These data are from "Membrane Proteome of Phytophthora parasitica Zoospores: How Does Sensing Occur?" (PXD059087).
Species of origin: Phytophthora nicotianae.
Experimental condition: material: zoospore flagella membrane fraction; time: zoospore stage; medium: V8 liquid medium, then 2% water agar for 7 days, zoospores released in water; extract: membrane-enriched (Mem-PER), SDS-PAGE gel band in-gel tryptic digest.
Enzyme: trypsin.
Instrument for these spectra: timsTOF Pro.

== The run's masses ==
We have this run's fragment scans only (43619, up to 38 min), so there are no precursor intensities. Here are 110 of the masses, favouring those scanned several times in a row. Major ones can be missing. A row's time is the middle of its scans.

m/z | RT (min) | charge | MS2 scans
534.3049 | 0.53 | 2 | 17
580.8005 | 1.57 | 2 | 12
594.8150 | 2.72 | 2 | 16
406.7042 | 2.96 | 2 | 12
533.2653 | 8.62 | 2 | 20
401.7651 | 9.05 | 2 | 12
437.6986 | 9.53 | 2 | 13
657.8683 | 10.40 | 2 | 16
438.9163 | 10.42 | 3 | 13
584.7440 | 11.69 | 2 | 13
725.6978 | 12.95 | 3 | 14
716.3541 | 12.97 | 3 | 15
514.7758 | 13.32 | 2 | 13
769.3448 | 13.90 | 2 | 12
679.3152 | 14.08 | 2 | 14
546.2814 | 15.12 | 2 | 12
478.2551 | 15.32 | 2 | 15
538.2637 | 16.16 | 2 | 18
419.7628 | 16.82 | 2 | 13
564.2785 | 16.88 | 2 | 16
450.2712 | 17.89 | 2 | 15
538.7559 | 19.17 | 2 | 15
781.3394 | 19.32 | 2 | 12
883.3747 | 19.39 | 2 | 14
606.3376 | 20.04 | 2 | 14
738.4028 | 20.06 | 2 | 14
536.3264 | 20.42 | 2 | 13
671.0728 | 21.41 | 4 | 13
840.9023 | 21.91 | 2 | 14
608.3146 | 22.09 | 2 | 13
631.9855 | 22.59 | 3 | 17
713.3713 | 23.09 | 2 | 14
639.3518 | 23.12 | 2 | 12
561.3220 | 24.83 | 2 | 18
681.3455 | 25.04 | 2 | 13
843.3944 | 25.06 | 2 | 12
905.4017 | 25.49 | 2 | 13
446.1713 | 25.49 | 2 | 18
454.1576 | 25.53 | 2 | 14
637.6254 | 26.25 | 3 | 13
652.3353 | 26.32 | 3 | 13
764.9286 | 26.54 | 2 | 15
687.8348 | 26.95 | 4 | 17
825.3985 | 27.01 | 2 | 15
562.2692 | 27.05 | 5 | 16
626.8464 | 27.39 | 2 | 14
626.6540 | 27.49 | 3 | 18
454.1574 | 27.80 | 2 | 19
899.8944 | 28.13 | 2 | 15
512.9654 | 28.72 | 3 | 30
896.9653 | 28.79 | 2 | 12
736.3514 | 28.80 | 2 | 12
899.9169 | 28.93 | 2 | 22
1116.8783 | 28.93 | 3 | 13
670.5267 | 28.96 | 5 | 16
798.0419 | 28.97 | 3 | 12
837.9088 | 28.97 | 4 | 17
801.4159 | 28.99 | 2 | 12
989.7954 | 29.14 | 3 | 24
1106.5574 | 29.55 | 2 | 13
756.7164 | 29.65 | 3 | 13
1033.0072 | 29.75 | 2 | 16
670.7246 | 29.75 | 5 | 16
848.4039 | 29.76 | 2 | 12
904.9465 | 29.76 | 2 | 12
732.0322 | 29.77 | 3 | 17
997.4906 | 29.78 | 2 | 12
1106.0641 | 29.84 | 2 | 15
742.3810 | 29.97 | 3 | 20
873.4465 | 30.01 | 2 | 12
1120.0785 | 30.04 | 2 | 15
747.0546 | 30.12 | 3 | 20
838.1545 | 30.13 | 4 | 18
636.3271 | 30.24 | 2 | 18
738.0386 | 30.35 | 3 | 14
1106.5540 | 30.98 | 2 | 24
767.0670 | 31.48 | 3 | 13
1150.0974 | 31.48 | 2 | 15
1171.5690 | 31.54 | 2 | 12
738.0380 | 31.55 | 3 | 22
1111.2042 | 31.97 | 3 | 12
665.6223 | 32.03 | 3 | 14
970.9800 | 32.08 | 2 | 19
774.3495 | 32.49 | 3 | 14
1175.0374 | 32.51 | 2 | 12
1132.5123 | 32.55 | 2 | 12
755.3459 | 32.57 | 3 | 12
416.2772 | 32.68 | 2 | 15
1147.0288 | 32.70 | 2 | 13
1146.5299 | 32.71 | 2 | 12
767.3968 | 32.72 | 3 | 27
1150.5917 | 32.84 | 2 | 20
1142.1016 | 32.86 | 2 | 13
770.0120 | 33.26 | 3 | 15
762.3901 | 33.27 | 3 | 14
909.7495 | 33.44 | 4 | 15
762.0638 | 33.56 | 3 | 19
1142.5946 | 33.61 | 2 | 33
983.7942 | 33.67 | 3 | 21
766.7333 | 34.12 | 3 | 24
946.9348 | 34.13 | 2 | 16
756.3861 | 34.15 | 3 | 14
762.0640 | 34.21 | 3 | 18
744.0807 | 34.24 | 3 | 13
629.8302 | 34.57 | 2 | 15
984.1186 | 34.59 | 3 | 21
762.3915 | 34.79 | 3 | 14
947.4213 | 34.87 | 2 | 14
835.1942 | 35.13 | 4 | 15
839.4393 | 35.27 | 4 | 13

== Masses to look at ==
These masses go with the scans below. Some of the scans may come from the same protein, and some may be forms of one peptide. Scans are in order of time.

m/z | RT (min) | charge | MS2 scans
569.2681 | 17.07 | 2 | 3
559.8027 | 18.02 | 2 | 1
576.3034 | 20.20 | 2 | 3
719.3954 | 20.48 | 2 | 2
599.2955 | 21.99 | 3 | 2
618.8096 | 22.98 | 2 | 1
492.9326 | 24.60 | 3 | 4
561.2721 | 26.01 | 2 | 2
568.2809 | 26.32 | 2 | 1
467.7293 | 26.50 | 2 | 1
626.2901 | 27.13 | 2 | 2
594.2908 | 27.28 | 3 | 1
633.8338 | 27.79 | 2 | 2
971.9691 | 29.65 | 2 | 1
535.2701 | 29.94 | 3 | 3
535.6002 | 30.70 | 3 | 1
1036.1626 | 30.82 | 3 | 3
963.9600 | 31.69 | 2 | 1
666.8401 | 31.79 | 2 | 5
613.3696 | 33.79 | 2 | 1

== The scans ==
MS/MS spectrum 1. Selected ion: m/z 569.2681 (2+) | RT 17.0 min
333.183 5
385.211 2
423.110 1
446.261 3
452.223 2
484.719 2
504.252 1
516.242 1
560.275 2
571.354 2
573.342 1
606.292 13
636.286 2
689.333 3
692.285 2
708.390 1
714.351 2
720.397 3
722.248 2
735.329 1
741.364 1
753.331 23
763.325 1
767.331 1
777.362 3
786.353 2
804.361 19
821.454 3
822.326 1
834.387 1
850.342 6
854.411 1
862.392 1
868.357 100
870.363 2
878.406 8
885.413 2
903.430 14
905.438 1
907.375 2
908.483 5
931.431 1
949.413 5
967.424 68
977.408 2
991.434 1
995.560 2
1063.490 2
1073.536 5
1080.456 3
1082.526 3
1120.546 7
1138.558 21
Assigned peaks: y3 = 333.183; y4 = 446.261; y5 = 606.292; y6 = 753.331; y7 = 868.357; y8 = 967.424; b4 = 385.211; b6 = 692.285; b8 = 862.392; b9 = 991.434; y6-CH4SO = 689.333; y6-H2O = 735.329; y7-CH4SO = 804.361; y7-H2O = 850.342; y8-CH4SO = 903.430; y8-H2O = 949.413; y9-NH3 = 1063.490; b7-CH4SO = 741.364; a8 = 834.387; parent-H2O²⁺ = 560.275
Peptide: GLVDM(+15.99)C(+57.02)IGEK, 99%

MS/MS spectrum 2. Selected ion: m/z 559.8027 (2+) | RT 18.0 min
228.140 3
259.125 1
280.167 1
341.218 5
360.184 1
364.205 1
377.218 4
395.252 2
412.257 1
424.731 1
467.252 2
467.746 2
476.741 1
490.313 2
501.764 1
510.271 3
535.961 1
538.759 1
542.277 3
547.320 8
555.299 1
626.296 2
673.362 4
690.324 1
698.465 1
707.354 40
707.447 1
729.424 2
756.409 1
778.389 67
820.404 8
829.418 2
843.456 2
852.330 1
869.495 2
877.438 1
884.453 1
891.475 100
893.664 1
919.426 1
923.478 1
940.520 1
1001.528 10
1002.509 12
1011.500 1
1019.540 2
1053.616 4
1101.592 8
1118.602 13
Assigned peaks: y3 = 377.218; y5 = 547.320; y6 = 707.354; y7 = 778.389; y8 = 891.475; y9 = 1019.540; y9²⁺ = 510.271; b3 = 341.218; b4 = 412.257; b8 = 843.456; y3-NH3 = 360.184; y6-NH3 = 690.324; y9-H2O = 1001.528; y9-NH3 = 1002.509; y9-NH3²⁺ = 501.764; parent = 1118.602
Peptide: VQLAC(+57.02)GLTTR, 99%

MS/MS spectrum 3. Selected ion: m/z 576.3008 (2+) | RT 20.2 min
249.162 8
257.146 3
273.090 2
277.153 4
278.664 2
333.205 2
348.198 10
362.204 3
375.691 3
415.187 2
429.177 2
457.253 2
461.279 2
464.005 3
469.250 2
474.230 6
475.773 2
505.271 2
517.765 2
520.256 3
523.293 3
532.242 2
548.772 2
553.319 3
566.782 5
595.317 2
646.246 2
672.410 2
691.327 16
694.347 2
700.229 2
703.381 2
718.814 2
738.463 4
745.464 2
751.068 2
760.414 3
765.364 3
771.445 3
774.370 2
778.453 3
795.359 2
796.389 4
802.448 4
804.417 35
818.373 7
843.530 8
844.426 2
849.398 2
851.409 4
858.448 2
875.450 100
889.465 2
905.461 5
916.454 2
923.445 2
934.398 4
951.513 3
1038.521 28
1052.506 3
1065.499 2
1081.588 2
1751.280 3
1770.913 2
Assigned peaks: y3 = 362.204; y7 = 804.417; y8 = 875.450; y9 = 1038.521; b2 = 277.153; b3 = 348.198; b4 = 461.279; b6 = 691.327; a2 = 249.162; int. ALDD = 415.187
Peptide: IYALDDVSQK, 99%

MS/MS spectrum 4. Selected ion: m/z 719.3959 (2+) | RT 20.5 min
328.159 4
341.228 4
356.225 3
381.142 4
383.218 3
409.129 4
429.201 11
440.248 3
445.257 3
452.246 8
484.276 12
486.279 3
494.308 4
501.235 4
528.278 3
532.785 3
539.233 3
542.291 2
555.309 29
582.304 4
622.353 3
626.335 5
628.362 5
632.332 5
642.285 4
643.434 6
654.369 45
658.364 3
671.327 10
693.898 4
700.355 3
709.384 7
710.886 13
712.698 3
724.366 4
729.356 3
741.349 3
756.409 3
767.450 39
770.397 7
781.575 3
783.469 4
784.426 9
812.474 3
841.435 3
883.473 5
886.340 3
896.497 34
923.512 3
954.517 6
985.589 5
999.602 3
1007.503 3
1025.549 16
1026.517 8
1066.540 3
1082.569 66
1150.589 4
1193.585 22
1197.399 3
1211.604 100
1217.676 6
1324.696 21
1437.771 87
Assigned peaks: y3 = 383.218; y5 = 555.309; y6 = 654.369; y7 = 767.450; y8 = 896.497; y9 = 1025.549; y10 = 1082.569; y11 = 1211.604; y12 = 1324.696; b3 = 356.225; b5 = 542.291; b6 = 671.327; b8 = 883.473; b9 = 954.517; b12²⁺ = 632.332; y10-H2O²⁺ = 532.785; y11-H2O = 1193.585; parent-NH3²⁺ = 710.886; parent = 1437.771; int. LEGE = 429.201
Peptide: LLEGEELVATHAR, 99%

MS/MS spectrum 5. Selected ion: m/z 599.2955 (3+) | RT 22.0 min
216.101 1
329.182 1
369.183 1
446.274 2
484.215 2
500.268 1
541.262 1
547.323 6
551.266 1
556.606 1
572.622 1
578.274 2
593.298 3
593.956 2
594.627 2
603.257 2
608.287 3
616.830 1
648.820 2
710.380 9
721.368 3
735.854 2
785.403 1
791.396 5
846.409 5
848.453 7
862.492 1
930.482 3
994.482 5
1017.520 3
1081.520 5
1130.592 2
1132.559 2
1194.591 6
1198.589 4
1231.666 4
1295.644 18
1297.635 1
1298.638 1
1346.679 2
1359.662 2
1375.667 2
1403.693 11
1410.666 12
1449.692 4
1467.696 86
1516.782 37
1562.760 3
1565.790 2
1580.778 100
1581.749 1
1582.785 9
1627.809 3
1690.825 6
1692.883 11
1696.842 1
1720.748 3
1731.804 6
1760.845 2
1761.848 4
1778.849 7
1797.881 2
Assigned peaks: y4 = 446.274; y5 = 547.323; y6 = 710.380; y8 = 994.482; y9 = 1081.520; y9²⁺ = 541.262; y10 = 1194.591; y11 = 1295.644; y12 = 1410.666; y13 = 1467.696; y14 = 1580.778; b2 = 216.101; b3 = 329.182; y8-CH4SO = 930.482; y9-CH4SO = 1017.520; y12-CH4SO = 1346.679; y13-CH4SO = 1403.693; y13-H2O = 1449.692; y14-CH4SO = 1516.782; y14-H2O = 1562.760; y15-H2O = 1690.825; y15-NH3²⁺ = 846.409; b4-NH3 = 369.183; parent-H2O³⁺ = 593.298
Peptide: SQLGDTLSM(+15.99)HYTGTLR, 99%

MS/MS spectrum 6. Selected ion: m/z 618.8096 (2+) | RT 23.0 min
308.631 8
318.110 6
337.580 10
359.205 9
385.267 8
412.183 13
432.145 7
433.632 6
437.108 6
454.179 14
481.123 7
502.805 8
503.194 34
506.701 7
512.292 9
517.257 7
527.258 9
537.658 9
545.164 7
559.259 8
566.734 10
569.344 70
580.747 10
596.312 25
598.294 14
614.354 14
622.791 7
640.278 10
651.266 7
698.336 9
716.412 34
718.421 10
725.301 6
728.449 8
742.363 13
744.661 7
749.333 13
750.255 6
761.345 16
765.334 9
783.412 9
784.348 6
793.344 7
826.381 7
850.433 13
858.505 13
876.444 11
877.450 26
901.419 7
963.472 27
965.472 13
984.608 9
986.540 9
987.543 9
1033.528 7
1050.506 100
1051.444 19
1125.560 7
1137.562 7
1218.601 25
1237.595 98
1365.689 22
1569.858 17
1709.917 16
Assigned peaks: y3 = 359.205; y5 = 569.344; y6 = 716.412; y7 = 876.444; y8 = 963.472; y9 = 1050.506; b7 = 765.334; b5-H2O = 503.194
Peptide: SVSSC(+57.02)FPISPR, 99%

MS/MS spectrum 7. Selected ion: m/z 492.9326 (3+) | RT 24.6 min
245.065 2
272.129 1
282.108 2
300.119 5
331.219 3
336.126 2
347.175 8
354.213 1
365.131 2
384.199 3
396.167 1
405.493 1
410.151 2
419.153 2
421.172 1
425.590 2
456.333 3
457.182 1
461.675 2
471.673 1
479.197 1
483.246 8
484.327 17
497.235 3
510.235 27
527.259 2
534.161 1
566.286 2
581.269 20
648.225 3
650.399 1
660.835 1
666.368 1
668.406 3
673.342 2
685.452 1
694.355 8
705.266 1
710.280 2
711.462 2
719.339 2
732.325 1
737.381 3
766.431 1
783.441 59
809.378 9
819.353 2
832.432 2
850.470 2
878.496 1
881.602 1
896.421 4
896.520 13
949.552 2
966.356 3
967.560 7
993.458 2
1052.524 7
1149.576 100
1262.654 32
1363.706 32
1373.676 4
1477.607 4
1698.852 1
Assigned peaks: y4 = 510.235; y5 = 581.269; y6 = 694.355; y7 = 809.378; y8 = 896.421; y9 = 993.458; y9²⁺ = 497.235; y12²⁺ = 660.835; b4 = 484.327; b6 = 668.406; b7 = 783.441; b8 = 896.520; b9 = 967.560; b3-NH3 = 354.213; b6-H2O = 650.399; b8-H2O = 878.496; b9-H2O = 949.552; a4 = 456.333; int. PSD-H2O = 282.108; int. PSD = 300.119
Peptide: RLTIPSDLAYGDR, 99%

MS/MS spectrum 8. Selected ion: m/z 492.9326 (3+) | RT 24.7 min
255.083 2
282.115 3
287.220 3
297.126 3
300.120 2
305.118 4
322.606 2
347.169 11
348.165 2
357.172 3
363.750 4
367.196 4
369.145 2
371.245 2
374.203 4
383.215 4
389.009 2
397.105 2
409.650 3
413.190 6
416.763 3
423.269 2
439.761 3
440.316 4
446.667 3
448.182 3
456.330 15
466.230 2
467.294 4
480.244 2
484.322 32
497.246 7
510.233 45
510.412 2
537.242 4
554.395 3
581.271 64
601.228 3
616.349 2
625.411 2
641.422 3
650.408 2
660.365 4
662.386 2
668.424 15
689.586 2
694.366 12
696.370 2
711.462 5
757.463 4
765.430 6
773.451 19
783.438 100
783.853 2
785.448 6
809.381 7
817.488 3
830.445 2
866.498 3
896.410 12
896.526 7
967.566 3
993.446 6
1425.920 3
Same precursor as scan 7 and at about the same time. Shared peaks include that scan's b4, b7, b8, b9, y4, y5, y7 and y8.
Assigned peaks: y3 = 347.169; y4 = 510.233; y5 = 581.271; y7 = 809.381; y8 = 896.410; b3 = 371.245; b4 = 484.322; b7 = 783.438; b8 = 896.526; b9 = 967.566; b4-NH3 = 467.294; b6-H2O = 650.408; b7-H2O = 765.430; b7-H2O²⁺ = 383.215; b8-H2O²⁺ = 439.761; a4 = 456.330; int. PSD = 300.120
Peptide: RLTIPSDLAYGDR, 99%

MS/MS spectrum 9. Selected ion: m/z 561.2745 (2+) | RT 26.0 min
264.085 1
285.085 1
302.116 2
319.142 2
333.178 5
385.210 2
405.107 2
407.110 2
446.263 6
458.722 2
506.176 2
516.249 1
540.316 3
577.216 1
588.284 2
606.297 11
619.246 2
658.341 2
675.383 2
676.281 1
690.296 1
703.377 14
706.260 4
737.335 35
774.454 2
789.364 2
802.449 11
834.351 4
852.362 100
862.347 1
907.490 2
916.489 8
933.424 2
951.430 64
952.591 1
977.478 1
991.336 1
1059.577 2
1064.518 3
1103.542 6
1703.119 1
Compared with scan 1, the neutral mass is about 15.99 Da lighter. The peaks in common include that scan's b4, y3, y4 and y5. Shifted by that mass: that scan's y6 to 737.335, y7 to 852.362, y8 to 951.430.
Assigned peaks: y3 = 333.178; y4 = 446.263; y5 = 606.297; y6 = 737.335; y7 = 852.362; y8 = 951.430; y9 = 1064.518; b4 = 385.210; b5 = 516.249; b6 = 676.281; b7 = 789.364; y5-H2O = 588.284; y7-H2O = 834.351; y8-H2O = 933.424; int. DMC(+57.02) = 407.110; int. VDMC(+57.02) = 506.176
Peptide: GLVDMC(+57.02)IGEK, 99%

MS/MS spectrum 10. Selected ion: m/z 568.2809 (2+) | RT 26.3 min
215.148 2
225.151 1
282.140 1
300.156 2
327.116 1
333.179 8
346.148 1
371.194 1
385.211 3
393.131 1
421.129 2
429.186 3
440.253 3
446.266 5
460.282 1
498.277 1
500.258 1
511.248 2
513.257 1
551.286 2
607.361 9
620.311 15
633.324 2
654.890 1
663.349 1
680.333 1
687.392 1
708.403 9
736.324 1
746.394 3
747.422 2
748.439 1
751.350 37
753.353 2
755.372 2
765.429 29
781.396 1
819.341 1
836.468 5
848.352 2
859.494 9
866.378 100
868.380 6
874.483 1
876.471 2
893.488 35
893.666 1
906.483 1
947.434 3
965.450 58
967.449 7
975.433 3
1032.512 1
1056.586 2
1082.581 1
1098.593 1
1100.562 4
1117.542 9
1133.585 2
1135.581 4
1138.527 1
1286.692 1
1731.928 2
Relative to scan 9, this peptide measures about 14.01 Da heavier. The peaks in common include scan 9's b4, y3 and y4. Moved by the same mass: scan 9's y5 to 620.311, y6 to 751.350, y7 to 866.378, y8 to 965.450.
Assigned peaks: y3 = 333.179; y4 = 446.266; y5 = 620.311; y6 = 751.350; y7 = 866.378; y8 = 965.450; b4 = 385.211; y8-H2O = 947.434; int. IGE = 300.156; int. VDM = 346.148
Peptide: GLVDMC(+71.04)IGEK, 90%

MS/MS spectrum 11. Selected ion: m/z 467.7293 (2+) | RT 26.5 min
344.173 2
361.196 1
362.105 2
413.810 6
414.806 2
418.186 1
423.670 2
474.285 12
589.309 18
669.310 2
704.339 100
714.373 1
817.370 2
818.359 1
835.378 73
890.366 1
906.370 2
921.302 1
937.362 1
Assigned peaks: y2 = 361.196; y3 = 474.285; y4 = 589.309; y5 = 704.339; y6 = 835.378; y6²⁺ = 418.186; y2-NH3 = 344.173; y6-H2O = 817.370; y6-NH3 = 818.359; int. MDD = 362.105
Peptide: VMDDLWR, 99%

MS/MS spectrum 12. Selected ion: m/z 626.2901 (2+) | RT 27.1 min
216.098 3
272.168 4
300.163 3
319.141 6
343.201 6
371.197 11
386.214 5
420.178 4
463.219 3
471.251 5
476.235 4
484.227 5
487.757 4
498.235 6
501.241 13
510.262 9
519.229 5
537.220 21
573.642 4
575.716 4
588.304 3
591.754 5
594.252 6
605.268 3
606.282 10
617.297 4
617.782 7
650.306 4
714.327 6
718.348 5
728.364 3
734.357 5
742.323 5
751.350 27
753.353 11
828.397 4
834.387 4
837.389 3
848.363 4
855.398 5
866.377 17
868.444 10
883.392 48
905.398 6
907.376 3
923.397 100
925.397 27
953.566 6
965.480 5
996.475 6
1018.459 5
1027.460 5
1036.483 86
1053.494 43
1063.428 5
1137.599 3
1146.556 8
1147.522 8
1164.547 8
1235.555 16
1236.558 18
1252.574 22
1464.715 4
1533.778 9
Compared with scan 5, the neutral mass is about 544.30 Da lighter. Recurring here: scan 5's b2. Shifted by that mass: scan 5's y9 to 537.220 (y4 here), y10 to 650.306 (y5 here), y11 to 751.350 (y6 here), y12 to 866.377 (y7 here), y13 to 923.397 (y8 here).
Assigned peaks: y2 = 319.141; y4 = 537.220; y5 = 650.306; y6 = 751.350; y7 = 866.377; y8 = 923.397; y9 = 1036.483; y10 = 1164.547; b2 = 216.098; b5 = 501.241; y7-H2O = 848.363; y8-H2O = 905.398; y9-H2O = 1018.459; y10-NH3 = 1147.522; b10-NH3 = 1053.494; parent-H2O²⁺ = 617.297; parent-NH3²⁺ = 617.782
Peptide: SQLGDTLSMHY, 99%

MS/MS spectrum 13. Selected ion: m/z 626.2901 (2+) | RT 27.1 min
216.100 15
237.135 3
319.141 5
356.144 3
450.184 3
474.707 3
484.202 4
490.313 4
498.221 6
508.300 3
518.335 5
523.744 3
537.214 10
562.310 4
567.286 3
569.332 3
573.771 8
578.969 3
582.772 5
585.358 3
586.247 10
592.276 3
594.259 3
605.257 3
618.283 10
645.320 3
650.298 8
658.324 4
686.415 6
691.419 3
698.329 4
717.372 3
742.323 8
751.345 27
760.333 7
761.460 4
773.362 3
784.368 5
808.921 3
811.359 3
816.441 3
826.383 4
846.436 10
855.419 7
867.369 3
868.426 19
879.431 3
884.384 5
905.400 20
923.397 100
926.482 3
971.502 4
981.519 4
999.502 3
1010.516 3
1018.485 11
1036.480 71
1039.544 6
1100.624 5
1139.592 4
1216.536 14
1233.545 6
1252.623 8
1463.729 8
The same precursor as scan 12 and at about the same time. Recurring here: that scan's b2, y2, y4, y5, y6, y8 and y9.
Assigned peaks: y2 = 319.141; y3 = 450.184; y4 = 537.214; y5 = 650.298; y6 = 751.345; y8 = 923.397; y9 = 1036.480; y10²⁺ = 582.772; b2 = 216.100; y10-H2O²⁺ = 573.771; b5-NH3 = 484.202; b7-NH3 = 698.329
Peptide: SQLGDTLSMHY, 99%

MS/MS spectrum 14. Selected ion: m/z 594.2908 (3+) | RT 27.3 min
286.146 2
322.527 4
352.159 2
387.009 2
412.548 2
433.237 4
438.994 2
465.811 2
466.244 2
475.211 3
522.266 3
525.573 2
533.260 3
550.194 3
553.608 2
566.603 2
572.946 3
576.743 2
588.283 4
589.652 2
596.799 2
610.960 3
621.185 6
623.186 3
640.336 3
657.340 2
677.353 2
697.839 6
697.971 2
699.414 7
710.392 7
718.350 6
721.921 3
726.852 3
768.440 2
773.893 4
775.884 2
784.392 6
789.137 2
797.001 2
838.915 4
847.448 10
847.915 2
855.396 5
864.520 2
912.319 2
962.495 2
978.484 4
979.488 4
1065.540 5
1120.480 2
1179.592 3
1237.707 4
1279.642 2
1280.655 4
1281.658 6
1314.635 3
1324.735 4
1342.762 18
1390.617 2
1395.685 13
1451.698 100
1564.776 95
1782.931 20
Assigned peaks: y6 = 710.392; y7 = 847.448; y8 = 978.484; y9²⁺ = 533.260; y11 = 1279.642; y11²⁺ = 640.336; y12²⁺ = 697.839; y13 = 1451.698; y14 = 1564.776; y14³⁺ = 522.266; y14-H2O²⁺ = 773.893; y15-NH3²⁺ = 838.915; parent-H2O³⁺ = 588.283; y8 M+1 = 979.488
Peptide: SQ(+0.98)LGDTLSMHYTGTLR, 65% / SQLGDTLSMHYTGTLR with an M+1 precursor, 30%

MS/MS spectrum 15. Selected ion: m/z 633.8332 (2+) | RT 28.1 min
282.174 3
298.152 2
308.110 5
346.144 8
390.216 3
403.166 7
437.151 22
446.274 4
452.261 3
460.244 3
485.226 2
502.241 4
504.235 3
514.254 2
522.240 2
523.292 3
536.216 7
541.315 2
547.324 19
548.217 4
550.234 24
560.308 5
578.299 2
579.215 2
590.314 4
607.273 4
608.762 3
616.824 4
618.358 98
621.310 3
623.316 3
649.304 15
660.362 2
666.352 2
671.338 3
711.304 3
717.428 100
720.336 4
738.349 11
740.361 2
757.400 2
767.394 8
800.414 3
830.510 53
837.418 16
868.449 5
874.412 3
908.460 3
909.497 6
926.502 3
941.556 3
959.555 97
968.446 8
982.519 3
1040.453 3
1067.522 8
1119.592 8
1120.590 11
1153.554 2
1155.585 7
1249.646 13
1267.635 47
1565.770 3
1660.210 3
Assigned peaks: y4 = 446.274; y5 = 547.324; y6 = 618.358; y7 = 717.428; y8 = 830.510; y9 = 959.555; y10 = 1119.592; b2 = 308.110; b3 = 437.151; b4 = 550.234; b5 = 649.304; b6 = 720.336; y9-H2O = 941.556; b8-H2O = 874.412; a4 = 522.240; a5 = 621.310; int. C(+57.02)EL = 403.166
Peptide: FC(+57.02)ELVATAISR, 99%

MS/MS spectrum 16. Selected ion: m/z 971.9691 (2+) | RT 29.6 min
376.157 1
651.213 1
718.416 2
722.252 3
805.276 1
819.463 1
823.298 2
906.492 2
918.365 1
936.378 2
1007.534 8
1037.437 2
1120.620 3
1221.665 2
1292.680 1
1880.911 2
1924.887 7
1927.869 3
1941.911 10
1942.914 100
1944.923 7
Assigned peaks: y6 = 718.416; y7 = 819.463; y8 = 906.492; y9 = 1007.534; y10 = 1120.620; y11 = 1221.665; y12 = 1292.680; b3 = 376.157; b5 = 651.213; b6 = 722.252; b7 = 823.298; b8 = 936.378; b9 = 1037.437; b7-H2O = 805.276; b8-H2O = 918.365; parent = 1942.914
Peptide: M(+15.99)EVDC(+57.02)ATITSTSLETLR, 99%

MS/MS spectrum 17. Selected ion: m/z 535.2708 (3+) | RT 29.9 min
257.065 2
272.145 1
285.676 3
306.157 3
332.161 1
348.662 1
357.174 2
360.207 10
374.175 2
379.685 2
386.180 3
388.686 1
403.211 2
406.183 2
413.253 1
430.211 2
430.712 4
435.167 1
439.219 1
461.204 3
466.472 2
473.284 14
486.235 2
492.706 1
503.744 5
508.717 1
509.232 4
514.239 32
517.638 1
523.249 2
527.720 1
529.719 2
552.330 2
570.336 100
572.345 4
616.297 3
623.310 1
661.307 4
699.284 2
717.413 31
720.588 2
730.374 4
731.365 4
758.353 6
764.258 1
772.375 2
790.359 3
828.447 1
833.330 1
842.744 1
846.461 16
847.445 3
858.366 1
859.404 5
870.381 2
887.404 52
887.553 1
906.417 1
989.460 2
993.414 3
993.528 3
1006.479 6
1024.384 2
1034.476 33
Assigned peaks: y4 = 360.207; y5 = 473.284; y6 = 570.336; y6²⁺ = 285.676; y7 = 717.413; y8 = 846.461; y9 = 993.528; b3 = 386.180; b4 = 514.239; b6 = 758.353; b6²⁺ = 379.685; b7 = 887.404; b8 = 1034.476; y8-H2O = 828.447; b7-NH3 = 870.381; b8-NH3²⁺ = 509.232; a8 = 1006.479; int. PFE = 374.175
Peptide: DRNQPFEFPLGAGR, 99%

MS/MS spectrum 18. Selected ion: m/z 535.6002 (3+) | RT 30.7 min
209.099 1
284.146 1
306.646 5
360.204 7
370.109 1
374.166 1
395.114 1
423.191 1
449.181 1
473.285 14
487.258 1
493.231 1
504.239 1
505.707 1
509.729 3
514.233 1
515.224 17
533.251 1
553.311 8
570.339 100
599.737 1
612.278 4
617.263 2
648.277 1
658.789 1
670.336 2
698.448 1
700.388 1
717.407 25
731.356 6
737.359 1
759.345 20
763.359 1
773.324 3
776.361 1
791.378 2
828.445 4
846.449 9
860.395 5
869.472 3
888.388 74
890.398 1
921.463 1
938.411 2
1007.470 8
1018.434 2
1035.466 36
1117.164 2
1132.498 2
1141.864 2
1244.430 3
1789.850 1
Compared with scan 17, this peptide measures about 0.99 Da heavier. Recurring here: scan 17's y4, y5, y6, y7 and y8. Moved by the same mass: that scan's b4 to 515.224, b6 to 759.345, b7 to 888.388, b8 to 1035.466.
Assigned peaks: y4 = 360.204; y5 = 473.285; y6 = 570.339; y7 = 717.407; y8 = 846.449; b4 = 515.224; b5 = 612.278; b5²⁺ = 306.646; b6 = 759.345; b7 = 888.388; b8 = 1035.466; b9 = 1132.498; y6-NH3 = 553.311; y7-NH3 = 700.388; y8-H2O = 828.445; b8-NH3 = 1018.434; a6 = 731.356; a7 = 860.395; a8 = 1007.470; int. EFPL = 487.258
Peptide: DRN(+0.98)QPFEFPLGAGR, 50% / DRNQ(+0.98)PFEFPLGAGR, 45%

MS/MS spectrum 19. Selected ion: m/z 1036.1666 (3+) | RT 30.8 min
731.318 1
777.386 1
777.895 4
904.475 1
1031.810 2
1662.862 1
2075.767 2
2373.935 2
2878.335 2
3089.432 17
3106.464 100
Assigned peaks: none
Peptide: no peptide assigned

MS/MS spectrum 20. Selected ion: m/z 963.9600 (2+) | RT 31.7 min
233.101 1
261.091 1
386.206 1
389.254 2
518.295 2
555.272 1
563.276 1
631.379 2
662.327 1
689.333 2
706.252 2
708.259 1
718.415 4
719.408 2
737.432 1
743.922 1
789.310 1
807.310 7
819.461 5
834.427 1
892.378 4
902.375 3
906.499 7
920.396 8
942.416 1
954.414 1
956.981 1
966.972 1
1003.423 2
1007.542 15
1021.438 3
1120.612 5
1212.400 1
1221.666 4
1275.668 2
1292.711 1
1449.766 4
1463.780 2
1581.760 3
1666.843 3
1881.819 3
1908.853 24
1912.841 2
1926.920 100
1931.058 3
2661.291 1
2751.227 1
Relative to scan 16, the neutral mass is about 16.02 Da lighter. Shared peaks include scan 16's y6, y7, y8, y9, y10 and y11. Moved by the same mass: that scan's b9 to 1021.438.
Assigned peaks: y3 = 389.254; y4 = 518.295; y5 = 631.379; y6 = 718.415; y7 = 819.461; y8 = 906.499; y9 = 1007.542; y10 = 1120.612; y11 = 1221.666; y12 = 1292.711; y15 = 1666.843; b2 = 261.091; b6 = 706.252; b7 = 807.310; b8 = 920.396; b9 = 1021.438; y12-NH3 = 1275.668; b8-H2O = 902.375; b9-H2O = 1003.423; parent = 1926.920
Peptide: MEVDC(+57.02)ATITSTSLETLR, 99%

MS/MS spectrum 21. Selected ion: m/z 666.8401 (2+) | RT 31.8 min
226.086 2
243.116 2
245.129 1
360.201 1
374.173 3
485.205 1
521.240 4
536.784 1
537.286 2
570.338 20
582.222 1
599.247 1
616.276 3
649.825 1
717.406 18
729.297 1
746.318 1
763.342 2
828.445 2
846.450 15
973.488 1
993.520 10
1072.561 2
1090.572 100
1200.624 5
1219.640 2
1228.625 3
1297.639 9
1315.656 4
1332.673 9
Against scan 17, this peptide measures about 271.12 Da lighter. The peaks in common include that scan's y4, y6, y7, y8 and y9. Shifted by that mass: scan 17's b7 to 616.276 (b5 here), b8 to 763.342 (b6 here).
Assigned peaks: y4 = 360.201; y6 = 570.338; y7 = 717.406; y8 = 846.450; y9 = 993.520; y10 = 1090.572; b5 = 616.276; b6 = 763.342; b8 = 973.488; y8-H2O = 828.445; y10-H2O = 1072.561; y10-H2O²⁺ = 536.784; y11-H2O = 1200.624; b2-NH3 = 226.086; b5-NH3 = 599.247; b6-NH3 = 746.318; parent = 1332.673; int. PF = 245.129; int. PFE = 374.173; int. PFEF = 521.240
Peptide: NQPFEFPLGAGR, 99%

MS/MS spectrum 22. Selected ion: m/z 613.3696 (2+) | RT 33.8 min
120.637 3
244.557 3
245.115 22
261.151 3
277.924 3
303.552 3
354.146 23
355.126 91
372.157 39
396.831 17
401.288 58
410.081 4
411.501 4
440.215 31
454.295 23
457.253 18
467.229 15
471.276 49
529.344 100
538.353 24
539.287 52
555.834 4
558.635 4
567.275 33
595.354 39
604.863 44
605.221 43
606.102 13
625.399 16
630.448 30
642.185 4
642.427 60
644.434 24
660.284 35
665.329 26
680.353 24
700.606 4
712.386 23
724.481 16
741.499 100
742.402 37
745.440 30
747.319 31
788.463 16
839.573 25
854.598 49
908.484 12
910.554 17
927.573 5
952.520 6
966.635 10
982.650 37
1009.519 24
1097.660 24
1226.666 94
Assigned peaks: y3 = 401.288; y4 = 529.344; y5 = 642.427; y6 = 741.499; y7 = 854.598; y8 = 982.650; y9 = 1097.660; b3 = 372.157; y5-NH3 = 625.399; y6-NH3 = 724.481; b3-H2O = 354.146; b3-NH3 = 355.126; b4-H2O = 467.229; b5-NH3 = 567.275; b6-NH3 = 680.353; parent-NH3²⁺ = 604.863
Peptide: QDQLVLQILR, 99%

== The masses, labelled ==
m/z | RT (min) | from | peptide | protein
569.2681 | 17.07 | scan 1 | GLVDM(+15.99)C(+57.02)IGEK | peptidylprolyl isomerase (W2I4S0)
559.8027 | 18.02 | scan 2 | VQLAC(+57.02)GLTTR | Anoctamin-10 (A0A0W8C9W4)
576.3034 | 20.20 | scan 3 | IYALDDVSQK | phosphatidylinositol 3-kinase (A0A0W8CZ19)
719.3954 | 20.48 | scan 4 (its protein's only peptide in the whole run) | LLEGEELVATHAR | Uncharacterized protein (W2KJG5) (rests on one peptide)
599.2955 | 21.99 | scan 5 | SQLGDTLSM(+15.99)HYTGTLR | peptidylprolyl isomerase (W2I4S0)
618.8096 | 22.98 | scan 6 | SVSSC(+57.02)FPISPR | phosphatidylinositol 3-kinase (A0A0W8CZ19)
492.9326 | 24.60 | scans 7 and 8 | RLTIPSDLAYGDR | peptidylprolyl isomerase (W2I4S0)
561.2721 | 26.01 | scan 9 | GLVDMC(+57.02)IGEK | peptidylprolyl isomerase (W2I4S0)
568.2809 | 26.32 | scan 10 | GLVDMC(+71.04)IGEK | peptidylprolyl isomerase (W2I4S0)
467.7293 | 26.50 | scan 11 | VMDDLWR | phosphatidylinositol 3-kinase (A0A0W8CZ19)
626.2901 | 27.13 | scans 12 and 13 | SQLGDTLSMHY | peptidylprolyl isomerase (W2I4S0)
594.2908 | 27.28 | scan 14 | SQ(+0.98)LGDTLSMHYTGTLR (uncertain) | peptidylprolyl isomerase (W2I4S0)
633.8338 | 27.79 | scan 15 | FC(+57.02)ELVATAISR | Anoctamin-10 (A0A0W8C9W4)
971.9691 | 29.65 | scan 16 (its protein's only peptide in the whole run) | M(+15.99)EVDC(+57.02)ATITSTSLETLR | Cellulose synthase 2 (A0A0W8DD41) (rests on one peptide)
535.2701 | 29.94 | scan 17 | DRNQPFEFPLGAGR | peptidylprolyl isomerase (W2I4S0)
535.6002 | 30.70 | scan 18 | DRN(+0.98)QPFEFPLGAGR (site uncertain) | peptidylprolyl isomerase (W2I4S0)
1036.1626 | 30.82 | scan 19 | no label | -
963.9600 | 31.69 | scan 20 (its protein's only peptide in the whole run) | MEVDC(+57.02)ATITSTSLETLR | Cellulose synthase 2 (A0A0W8DD41) (rests on one peptide)
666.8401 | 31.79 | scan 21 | NQPFEFPLGAGR | peptidylprolyl isomerase (W2I4S0)
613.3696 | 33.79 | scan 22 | QDQLVLQILR | phosphatidylinositol 3-kinase (A0A0W8CZ19)

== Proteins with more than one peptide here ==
- Scans 1, 5, 7, 8, 9, 10, 12, 13, 14, 17, 18 and 21: 6 peptides of peptidylprolyl isomerase (L914_18163, W2I4S0). These scans cover residues 44-59, 70-83, 91-100 and 102-114 of its 142 residues.
- Scans 2 and 15: 2 peptides of Anoctamin-10 (AM587_10014325, A0A0W8C9W4). These scans cover residues 148-158 and 160-169 of its 934 residues.
- Scans 3, 6, 11 and 22: 4 peptides of phosphatidylinositol 3-kinase (AM587_10007766, A0A0W8CZ19). These scans cover residues 317-326, 970-986 and 1093-1103 of its 1281 residues.